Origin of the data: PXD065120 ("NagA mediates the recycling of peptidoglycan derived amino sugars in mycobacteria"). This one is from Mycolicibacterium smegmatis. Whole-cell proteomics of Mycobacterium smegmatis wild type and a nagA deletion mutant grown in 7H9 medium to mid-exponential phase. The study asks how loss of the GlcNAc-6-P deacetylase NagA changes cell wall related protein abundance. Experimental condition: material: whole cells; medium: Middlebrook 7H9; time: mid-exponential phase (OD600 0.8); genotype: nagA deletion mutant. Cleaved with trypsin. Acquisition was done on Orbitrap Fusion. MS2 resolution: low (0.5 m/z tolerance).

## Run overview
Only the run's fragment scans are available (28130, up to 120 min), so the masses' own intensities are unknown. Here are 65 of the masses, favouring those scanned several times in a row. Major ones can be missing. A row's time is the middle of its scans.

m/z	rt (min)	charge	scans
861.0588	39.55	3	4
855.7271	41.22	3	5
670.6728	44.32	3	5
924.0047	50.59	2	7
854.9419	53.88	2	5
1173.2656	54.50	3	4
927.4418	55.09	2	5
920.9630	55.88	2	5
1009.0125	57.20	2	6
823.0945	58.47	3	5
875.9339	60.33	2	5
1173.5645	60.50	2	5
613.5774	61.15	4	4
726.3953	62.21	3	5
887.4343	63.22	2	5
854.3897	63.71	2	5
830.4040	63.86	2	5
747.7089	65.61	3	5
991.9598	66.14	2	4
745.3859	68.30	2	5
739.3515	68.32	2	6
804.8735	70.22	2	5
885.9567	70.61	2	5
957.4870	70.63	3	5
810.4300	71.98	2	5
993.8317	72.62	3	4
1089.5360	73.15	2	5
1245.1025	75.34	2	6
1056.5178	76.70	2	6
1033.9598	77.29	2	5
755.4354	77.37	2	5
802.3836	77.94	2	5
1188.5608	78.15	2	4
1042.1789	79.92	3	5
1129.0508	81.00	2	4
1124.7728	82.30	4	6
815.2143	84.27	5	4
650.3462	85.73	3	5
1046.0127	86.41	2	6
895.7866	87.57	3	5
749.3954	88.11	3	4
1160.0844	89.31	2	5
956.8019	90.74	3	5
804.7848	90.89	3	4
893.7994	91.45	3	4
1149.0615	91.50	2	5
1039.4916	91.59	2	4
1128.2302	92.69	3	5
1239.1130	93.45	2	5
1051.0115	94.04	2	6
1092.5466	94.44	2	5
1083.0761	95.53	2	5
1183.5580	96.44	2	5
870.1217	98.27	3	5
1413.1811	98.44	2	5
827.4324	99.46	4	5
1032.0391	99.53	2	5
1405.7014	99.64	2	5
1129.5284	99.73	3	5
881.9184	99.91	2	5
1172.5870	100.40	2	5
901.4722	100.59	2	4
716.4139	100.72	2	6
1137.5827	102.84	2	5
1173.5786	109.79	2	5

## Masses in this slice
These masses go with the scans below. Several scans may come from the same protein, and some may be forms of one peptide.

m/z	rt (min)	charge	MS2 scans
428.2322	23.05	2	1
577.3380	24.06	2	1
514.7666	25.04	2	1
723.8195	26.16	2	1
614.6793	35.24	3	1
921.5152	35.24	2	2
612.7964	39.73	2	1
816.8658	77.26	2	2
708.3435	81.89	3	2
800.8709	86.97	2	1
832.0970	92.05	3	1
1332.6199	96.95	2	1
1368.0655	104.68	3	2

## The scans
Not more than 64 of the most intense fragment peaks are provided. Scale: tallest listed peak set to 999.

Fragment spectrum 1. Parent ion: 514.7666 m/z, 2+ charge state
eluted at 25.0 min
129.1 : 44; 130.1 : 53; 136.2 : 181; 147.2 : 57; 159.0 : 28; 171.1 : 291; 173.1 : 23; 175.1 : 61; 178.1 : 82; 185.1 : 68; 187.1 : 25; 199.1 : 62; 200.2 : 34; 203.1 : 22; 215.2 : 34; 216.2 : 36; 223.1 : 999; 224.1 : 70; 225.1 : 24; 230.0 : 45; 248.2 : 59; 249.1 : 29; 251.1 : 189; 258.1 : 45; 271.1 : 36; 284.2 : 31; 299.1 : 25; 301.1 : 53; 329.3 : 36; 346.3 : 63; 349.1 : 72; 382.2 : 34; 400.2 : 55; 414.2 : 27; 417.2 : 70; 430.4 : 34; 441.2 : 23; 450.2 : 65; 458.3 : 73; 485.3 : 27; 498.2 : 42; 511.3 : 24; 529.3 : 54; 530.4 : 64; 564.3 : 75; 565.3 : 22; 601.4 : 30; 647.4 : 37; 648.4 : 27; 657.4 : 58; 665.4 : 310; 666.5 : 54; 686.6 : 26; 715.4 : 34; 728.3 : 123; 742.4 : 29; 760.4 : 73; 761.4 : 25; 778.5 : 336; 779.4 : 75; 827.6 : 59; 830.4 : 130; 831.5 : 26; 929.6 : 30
Interpretation: SYLTNTTTK (confidence 99%)
Assignments: 129.1: y1-H2O, 130.1: y1-NH3, 136.2: Y immonium, 147.2: y1, 223.1: a2, 248.2: y2, 251.1: b2, 346.3: b3-H2O, 349.1: y3, 450.2: y4, 564.3: y5, 565.3: y5 isotope, 647.4: y6-H2O, 665.4: y6, 666.5: y6 isotope, 760.4: y7-H2O, 778.5: y7, 779.4: y7 isotope

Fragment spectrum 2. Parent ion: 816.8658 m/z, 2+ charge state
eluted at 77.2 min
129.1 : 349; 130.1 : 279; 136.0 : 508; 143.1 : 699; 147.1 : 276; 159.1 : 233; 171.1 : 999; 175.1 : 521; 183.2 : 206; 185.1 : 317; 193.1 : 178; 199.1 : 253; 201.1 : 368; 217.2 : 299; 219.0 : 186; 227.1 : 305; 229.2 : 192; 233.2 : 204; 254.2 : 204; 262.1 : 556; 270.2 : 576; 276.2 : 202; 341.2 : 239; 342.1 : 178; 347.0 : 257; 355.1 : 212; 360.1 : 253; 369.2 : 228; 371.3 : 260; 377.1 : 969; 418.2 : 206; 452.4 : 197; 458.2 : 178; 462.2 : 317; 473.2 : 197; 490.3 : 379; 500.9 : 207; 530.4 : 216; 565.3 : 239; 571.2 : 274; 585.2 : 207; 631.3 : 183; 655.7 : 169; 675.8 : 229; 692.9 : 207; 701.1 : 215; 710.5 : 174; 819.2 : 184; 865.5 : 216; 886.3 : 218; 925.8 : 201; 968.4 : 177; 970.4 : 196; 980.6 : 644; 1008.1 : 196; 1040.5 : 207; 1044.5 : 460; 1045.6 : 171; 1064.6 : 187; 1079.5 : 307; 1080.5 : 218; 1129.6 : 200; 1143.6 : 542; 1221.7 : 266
Interpretation: M(ox)NDLVDTTEM(ox)YLR (confidence 90%)
Assignments: 136.0: Y immonium, 175.1: y1, 262.1: b2, 270.2: y2-H2O, 360.1: b3-NH3, 377.1: b3, 462.2: a4, 473.2: b4-NH3, 490.3: b4, 571.2: b5-H2O, 1044.5: y8, 1045.6: y8 isotope, 1143.6: y9

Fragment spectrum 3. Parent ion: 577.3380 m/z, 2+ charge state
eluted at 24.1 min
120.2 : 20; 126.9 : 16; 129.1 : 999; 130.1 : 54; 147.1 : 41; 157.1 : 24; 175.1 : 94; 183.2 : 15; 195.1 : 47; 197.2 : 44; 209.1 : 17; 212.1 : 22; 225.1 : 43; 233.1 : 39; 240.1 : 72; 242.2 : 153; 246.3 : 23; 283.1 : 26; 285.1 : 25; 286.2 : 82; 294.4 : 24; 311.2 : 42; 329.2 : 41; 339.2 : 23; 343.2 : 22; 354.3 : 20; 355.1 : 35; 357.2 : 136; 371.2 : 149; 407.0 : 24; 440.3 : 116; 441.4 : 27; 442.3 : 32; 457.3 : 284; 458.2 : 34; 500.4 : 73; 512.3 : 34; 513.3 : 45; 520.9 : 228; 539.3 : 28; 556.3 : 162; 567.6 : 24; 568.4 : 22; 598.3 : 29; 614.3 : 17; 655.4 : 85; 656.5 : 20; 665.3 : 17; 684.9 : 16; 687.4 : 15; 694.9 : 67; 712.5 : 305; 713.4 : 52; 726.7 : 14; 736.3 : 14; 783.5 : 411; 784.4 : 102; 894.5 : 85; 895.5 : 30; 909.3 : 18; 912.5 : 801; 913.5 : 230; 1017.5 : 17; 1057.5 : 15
Interpretation: LKEAGVVPNAR (confidence 99%)
Assignments: 157.1: y1-H2O, 175.1: y1, 225.1: b2-NH3, 242.2: b2, 246.3: y2, 354.3: b3-NH3, 357.2: y7^2, 371.2: b3, 440.3: y4-NH3, 441.4: y4-NH3 isotope, 442.3: b4, 457.3: y4, 458.2: y4 isotope, 520.9: y10^2, 539.3: y5-NH3, 556.3: y5, 598.3: b6, 655.4: y6, 656.5: y6 isotope, 712.5: y7, 713.4: y7 isotope, 783.5: y8, 784.4: y8 isotope, 894.5: y9-H2O, 912.5: y9, 913.5: y9 isotope

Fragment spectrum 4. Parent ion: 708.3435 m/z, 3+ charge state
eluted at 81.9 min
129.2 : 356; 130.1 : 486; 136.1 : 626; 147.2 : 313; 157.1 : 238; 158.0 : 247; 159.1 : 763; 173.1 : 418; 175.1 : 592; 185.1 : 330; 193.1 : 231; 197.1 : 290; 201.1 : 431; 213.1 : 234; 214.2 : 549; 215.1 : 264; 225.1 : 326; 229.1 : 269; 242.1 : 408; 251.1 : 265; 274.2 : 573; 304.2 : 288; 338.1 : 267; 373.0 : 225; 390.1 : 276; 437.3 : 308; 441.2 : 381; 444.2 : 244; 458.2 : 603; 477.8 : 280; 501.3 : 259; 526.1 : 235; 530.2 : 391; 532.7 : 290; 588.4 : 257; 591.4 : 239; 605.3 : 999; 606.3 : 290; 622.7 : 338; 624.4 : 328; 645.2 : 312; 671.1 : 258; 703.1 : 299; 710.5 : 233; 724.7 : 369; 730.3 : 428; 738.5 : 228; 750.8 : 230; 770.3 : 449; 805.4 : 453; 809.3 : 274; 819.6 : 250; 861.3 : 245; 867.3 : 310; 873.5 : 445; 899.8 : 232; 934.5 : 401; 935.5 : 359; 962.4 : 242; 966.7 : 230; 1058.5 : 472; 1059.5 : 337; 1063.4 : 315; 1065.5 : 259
Interpretation: QLIGFAAGNGMTTMFGHDVR (confidence 90%)
Assignments: 157.1: y1-H2O, 158.0: y1-NH3, 175.1: y1, 214.2: a2, 242.1: b2, 274.2: y2, 338.1: b3-NH3, 526.1: y4, 730.3: y6, 738.5: y14-H2O^2, 861.3: y7, 962.4: y8, 1063.4: y9

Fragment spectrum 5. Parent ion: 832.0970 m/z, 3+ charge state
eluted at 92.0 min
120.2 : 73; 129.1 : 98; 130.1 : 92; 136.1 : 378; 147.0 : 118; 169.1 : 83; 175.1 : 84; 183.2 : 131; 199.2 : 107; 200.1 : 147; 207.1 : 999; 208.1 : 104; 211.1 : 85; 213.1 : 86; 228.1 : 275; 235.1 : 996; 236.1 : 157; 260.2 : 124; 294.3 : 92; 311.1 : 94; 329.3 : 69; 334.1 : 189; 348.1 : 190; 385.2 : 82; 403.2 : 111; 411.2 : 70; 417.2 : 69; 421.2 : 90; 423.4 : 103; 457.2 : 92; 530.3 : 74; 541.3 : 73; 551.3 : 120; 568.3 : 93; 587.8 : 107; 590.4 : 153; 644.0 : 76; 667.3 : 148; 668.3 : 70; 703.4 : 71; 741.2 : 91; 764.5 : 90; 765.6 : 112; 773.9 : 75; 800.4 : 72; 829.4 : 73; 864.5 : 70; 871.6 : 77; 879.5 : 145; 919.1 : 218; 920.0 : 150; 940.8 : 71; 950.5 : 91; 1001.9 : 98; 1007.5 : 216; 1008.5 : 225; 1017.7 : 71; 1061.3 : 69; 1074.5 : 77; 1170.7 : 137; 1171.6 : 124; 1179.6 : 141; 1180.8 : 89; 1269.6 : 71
Interpretation: SFLNPVPHVSFVYGADNVQYLK (confidence 99%)
Assignments: 120.2: F immonium, 129.1: y1-H2O, 136.1: Y immonium, 147.0: y1, 207.1: a2, 235.1: b2, 260.2: y2, 348.1: b3, 423.4: y3, 541.3: b5-H2O, 551.3: y4, 764.5: y6, 864.5: a8, 879.5: y7, 919.1: y16^2, 950.5: y8, 1007.5: y9, 1074.5: y19^2, 1170.7: y10, 1171.6: y10 isotope, 1269.6: y11

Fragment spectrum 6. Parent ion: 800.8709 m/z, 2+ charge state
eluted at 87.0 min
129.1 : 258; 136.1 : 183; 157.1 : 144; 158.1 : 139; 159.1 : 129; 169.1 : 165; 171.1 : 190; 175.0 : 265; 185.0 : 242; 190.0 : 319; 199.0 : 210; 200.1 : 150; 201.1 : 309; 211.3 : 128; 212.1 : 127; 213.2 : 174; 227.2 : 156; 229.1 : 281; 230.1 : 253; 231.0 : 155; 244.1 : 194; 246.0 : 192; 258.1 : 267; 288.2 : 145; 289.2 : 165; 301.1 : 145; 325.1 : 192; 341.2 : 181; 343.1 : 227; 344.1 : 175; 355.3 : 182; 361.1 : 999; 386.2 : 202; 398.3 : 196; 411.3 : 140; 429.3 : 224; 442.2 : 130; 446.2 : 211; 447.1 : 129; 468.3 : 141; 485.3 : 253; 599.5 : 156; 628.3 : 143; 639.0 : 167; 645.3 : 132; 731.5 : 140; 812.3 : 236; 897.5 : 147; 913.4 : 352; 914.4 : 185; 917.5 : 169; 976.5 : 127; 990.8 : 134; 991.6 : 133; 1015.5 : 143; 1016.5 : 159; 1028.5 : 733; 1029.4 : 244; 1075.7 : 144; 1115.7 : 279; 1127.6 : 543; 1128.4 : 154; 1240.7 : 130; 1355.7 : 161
Interpretation: MNDLVDTTEMYLR (confidence 99%)
Assignments: 136.1: Y immonium, 157.1: y1-H2O, 175.0: y1, 229.1: b2-NH3, 246.0: b2, 288.2: y2, 343.1: b3-H2O, 361.1: b3, 446.2: a4, 812.3: y6, 913.4: y7, 914.4: y7 isotope, 1028.5: y8, 1029.4: y8 isotope, 1127.6: y9, 1128.4: y9 isotope, 1240.7: y10, 1355.7: y11

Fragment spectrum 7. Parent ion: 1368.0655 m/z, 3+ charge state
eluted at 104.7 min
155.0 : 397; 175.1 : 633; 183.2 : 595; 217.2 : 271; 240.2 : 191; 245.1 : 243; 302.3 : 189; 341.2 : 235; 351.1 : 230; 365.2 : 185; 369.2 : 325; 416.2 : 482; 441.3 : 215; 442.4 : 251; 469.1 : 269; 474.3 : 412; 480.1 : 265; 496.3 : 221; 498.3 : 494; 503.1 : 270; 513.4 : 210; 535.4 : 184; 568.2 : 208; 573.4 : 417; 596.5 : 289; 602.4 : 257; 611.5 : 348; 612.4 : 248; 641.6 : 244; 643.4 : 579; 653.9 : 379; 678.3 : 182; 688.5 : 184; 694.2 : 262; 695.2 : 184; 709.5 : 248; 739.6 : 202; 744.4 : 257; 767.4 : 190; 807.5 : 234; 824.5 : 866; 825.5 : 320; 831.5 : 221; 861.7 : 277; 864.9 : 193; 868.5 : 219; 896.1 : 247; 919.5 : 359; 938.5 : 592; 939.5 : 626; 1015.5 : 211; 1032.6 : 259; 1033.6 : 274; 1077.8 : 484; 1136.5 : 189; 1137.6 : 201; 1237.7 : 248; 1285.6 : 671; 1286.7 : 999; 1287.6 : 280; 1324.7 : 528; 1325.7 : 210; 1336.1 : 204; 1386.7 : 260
Interpretation: RLVQVLDNPTTSPFGNPIPGLTELGVTPGVNTEDVSLVR (confidence 90%)
Assignments: 175.1: y1, 341.2: a3, 369.2: b3, 474.3: y4, 573.4: y5, 596.5: b5, 643.4: y12^2, 688.5: y6, 709.5: b6, 807.5: b7-NH3, 824.5: b7, 825.5: b7 isotope, 938.5: b8, 1032.6: y9, 1136.5: b10, 1237.7: b11, 1285.6: y12, 1324.7: b12, 1325.7: b12 isotope, 1386.7: y13

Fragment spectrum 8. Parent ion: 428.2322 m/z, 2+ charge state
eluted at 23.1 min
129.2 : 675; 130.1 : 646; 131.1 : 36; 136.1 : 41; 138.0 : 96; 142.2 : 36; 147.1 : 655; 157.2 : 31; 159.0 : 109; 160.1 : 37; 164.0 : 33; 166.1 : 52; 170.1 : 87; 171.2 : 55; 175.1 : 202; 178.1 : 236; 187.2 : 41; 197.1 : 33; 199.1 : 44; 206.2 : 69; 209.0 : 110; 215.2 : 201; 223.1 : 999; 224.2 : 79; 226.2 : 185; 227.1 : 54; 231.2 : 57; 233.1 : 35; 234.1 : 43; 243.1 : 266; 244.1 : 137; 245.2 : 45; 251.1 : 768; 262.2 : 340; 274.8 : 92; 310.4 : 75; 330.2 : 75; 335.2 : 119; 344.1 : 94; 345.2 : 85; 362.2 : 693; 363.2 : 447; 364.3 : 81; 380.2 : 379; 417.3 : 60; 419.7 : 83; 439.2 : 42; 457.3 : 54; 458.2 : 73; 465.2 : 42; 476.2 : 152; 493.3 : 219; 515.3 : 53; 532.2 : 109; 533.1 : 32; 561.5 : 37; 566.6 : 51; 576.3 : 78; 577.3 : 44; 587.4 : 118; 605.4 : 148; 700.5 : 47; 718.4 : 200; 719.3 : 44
Interpretation: HLELTDK (confidence 99%)
Assignments: 129.2: y1-H2O, 147.1: y1, 223.1: a2, 233.1: b2-H2O, 251.1: b2, 262.2: y2, 362.2: b3-H2O, 380.2: b3, 458.2: y4-H2O, 476.2: y4, 493.3: b4, 576.3: b5-H2O, 587.4: y5-H2O, 605.4: y5, 700.5: y6-H2O, 718.4: y6, 719.3: y6 isotope

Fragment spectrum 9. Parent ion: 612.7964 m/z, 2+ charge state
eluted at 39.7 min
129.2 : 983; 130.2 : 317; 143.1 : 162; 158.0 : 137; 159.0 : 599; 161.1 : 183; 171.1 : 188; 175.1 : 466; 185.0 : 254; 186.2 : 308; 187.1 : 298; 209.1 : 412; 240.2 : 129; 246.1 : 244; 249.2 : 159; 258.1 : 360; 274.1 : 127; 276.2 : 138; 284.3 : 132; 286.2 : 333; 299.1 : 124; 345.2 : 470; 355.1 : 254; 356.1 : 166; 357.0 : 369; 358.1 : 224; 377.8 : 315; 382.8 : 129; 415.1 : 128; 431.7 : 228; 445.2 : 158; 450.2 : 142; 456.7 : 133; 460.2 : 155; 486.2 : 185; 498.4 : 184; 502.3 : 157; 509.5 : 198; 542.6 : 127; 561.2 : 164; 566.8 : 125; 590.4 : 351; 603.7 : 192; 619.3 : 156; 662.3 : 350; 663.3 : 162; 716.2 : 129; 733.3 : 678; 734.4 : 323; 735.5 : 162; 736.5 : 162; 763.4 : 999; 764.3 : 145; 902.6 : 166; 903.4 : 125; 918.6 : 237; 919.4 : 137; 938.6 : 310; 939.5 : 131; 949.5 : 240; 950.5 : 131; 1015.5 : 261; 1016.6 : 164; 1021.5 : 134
Interpretation: STSWTTTDGLR (confidence 99%)
Assignments: 159.0: W immonium, 161.1: a2, 171.1: b2-H2O, 175.1: y1, 258.1: b3-H2O, 276.2: b3, 345.2: y3, 460.2: y4, 561.2: y5, 603.7: p-H2O^2, 662.3: y6, 663.3: y6 isotope, 763.4: y7, 764.3: y7 isotope, 949.5: y8, 950.5: y8 isotope

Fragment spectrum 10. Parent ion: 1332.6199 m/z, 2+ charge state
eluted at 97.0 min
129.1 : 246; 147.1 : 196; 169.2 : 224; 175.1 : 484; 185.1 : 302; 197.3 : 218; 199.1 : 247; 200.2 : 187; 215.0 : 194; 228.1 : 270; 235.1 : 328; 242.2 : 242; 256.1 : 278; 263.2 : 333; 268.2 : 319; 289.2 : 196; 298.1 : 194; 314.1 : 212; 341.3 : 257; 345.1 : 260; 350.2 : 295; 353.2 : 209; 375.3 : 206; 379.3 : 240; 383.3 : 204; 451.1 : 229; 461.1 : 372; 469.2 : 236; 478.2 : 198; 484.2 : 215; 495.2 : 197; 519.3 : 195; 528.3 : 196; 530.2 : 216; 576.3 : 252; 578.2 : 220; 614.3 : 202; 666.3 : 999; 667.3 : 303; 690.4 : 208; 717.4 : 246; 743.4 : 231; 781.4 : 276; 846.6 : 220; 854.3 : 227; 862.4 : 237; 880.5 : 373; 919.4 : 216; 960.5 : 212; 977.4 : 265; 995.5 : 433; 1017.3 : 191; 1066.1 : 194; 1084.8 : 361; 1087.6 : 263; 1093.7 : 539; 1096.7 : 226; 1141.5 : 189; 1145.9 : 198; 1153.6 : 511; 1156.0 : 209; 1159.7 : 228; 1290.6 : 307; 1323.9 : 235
Interpretation: DFSEPVALNWSQHGTDVDFGSLSR (confidence 99%)
Assignments: 175.1: y1, 235.1: a2, 263.2: b2, 350.2: b3, 375.3: y3, 451.1: a4, 461.1: b4-H2O, 519.3: y5, 576.3: b5, 666.3: y6, 667.3: y6 isotope, 781.4: y7, 846.6: y15^2, 862.4: y8-H2O, 880.5: y8, 995.5: y9, 1084.8: y20-H2O^2, 1093.7: y20^2, 1153.6: y11, 1290.6: y12, 1323.9: p-H2O^2

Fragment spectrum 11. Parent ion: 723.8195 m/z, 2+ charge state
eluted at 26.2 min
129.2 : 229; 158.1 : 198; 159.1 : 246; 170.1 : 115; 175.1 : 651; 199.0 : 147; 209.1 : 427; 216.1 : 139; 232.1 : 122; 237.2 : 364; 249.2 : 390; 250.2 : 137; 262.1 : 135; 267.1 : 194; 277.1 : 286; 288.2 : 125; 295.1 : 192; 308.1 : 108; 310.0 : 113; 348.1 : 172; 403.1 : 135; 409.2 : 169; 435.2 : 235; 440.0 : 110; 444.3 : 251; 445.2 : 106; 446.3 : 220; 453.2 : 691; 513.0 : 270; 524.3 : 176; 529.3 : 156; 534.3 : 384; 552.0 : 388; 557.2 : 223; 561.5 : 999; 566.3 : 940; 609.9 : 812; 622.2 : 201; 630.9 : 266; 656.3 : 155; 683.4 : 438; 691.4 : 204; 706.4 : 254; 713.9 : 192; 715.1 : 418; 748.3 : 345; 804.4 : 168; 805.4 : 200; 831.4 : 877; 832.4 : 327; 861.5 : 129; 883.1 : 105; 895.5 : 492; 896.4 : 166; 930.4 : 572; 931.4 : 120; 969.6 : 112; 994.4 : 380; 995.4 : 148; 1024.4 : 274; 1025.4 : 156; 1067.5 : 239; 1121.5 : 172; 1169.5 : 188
Interpretation: WEHVM(ox)SEEVER (confidence 99%)
Assignments: 158.1: y1-NH3, 175.1: y1, 288.2: a2, 403.1: y3, 435.2: b3-H2O, 453.2: b3, 524.3: a4, 534.3: b4-H2O, 566.3: y9^2, 630.9: y10^2, 715.1: p-H2O^2, 748.3: y6, 895.5: y7, 896.4: y7 isotope, 994.4: y8, 995.4: y8 isotope

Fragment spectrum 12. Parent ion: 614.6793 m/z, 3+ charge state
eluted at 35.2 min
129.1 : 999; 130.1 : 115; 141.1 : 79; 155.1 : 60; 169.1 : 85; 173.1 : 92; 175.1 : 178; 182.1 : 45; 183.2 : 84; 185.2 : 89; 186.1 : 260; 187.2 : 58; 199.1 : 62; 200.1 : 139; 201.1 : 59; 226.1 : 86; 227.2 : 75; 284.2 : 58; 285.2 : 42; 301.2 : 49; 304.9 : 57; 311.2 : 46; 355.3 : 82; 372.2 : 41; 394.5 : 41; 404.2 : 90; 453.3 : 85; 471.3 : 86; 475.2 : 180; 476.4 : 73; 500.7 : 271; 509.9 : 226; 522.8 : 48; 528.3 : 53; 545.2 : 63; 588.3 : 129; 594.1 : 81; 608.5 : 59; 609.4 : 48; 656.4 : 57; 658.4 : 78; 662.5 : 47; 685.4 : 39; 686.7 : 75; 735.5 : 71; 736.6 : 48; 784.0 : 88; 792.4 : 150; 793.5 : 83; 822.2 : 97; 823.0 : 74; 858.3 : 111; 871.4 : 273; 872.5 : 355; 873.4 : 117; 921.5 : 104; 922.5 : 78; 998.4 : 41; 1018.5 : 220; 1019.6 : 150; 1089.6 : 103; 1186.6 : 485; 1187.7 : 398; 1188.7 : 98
Interpretation: KATAVGKPAPEGFLAAASR (confidence 99%)
Assignments: 175.1: y1, 182.1: b2-H2O, 183.2: b2-NH3, 200.1: b2, 284.2: b3-NH3, 301.2: b3, 355.3: b4-NH3, 372.2: b4, 404.2: y4, 453.3: b5-H2O, 471.3: b5, 475.2: y5, 476.4: y5 isotope, 509.9: y10^2, 528.3: b6, 588.3: y6, 594.1: y12^2, 656.4: b7, 792.4: y8, 793.5: y8 isotope, 822.2: y17^2, 921.5: y9 or b10, 1018.5: y10, 1019.6: y10 isotope, 1089.6: y11, 1186.6: y12, 1187.7: y12 isotope

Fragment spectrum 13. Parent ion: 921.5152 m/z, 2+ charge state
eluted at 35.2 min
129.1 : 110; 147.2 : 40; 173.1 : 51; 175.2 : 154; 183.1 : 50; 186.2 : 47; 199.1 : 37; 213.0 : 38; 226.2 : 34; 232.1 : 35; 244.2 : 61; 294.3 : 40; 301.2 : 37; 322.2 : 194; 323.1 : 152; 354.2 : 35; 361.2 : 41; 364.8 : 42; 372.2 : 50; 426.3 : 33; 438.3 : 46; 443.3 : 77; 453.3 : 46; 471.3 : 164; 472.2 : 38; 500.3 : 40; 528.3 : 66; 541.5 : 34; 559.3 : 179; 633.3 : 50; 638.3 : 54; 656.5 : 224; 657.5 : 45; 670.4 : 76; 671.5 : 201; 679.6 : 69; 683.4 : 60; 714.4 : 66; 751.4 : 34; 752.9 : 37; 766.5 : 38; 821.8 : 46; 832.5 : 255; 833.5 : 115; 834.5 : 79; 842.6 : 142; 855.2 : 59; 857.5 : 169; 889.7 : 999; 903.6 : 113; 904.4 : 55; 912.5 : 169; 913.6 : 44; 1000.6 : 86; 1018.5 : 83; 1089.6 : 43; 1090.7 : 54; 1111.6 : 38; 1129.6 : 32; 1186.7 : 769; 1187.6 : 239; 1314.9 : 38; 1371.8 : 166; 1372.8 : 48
The same neutral mass as scan 12, in a different charge state and at about the same time. Shared peaks include that scan's b3, b4, b5, b6, b7, y1, y10 and y12.
Interpretation: KATAVGKPAPEGFLAAASR (confidence 99%)
Assignments: 175.2: y1, 183.1: b2-NH3, 244.2: y2-H2O, 301.2: b3, 354.2: b4-H2O, 372.2: b4, 443.3: a5, 453.3: b5-H2O, 471.3: b5, 472.2: b5 isotope, 500.3: a6, 528.3: b6, 656.5: b7, 657.5: b7 isotope, 857.5: y18^2, 903.6: b10-H2O or y9-H2O, 912.5: p-H2O^2, 1000.6: y10-H2O, 1018.5: y10, 1090.7: b12-NH3, 1186.7: y12, 1187.6: y12 isotope, 1314.9: y13, 1371.8: y14, 1372.8: y14 isotope

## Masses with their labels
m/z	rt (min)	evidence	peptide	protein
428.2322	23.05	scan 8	HLELTDK	ideR
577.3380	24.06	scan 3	LKEAGVVPNAR	ideR
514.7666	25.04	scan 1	SYLTNTTTK	HAD-superfamily hydrolase, subfamily IIA (I7G2K2)
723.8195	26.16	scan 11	WEHVM(ox)SEEVER	ideR
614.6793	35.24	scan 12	KATAVGKPAPEGFLAAASR	HAD-superfamily hydrolase, subfamily IIA (I7G2K2)
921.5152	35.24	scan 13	KATAVGKPAPEGFLAAASR	HAD-superfamily hydrolase, subfamily IIA (I7G2K2)
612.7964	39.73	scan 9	STSWTTTDGLR	HAD-superfamily hydrolase, subfamily IIA (I7G2K2)
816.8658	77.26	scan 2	M(ox)NDLVDTTEM(ox)YLR	ideR
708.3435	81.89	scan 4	QLIGFAAGNGMTTMFGHDVR	mqo
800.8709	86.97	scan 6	MNDLVDTTEMYLR	ideR
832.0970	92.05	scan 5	SFLNPVPHVSFVYGADNVQYLK	mqo
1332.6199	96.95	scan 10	DFSEPVALNWSQHGTDVDFGSLSR	mqo
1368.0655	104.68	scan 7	RLVQVLDNPTTSPFGNPIPGLTELGVTPGVNTEDVSLVR	ideR

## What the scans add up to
- Scans 1, 9, 12 and 13: 3 peptides of HAD-superfamily hydrolase, subfamily IIA (MSMEI_0846, I7G2K2). These scans cover residues 39-47, 156-166 and 183-201 of its 271 residues.
- Scans 2, 3, 6, 7, 8 and 11: 5 peptides of Iron-dependent repressor IdeR (ideR, I7G7B5). These scans cover residues 1-13, 61-67, 104-153 and 184-194 of its 230 residues.
- Scans 4, 5 and 10: 3 peptides of Probable malate:quinone oxidoreductase (mqo, A0QVL2). These scans cover residues 113-134 and 170-213 of its 510 residues.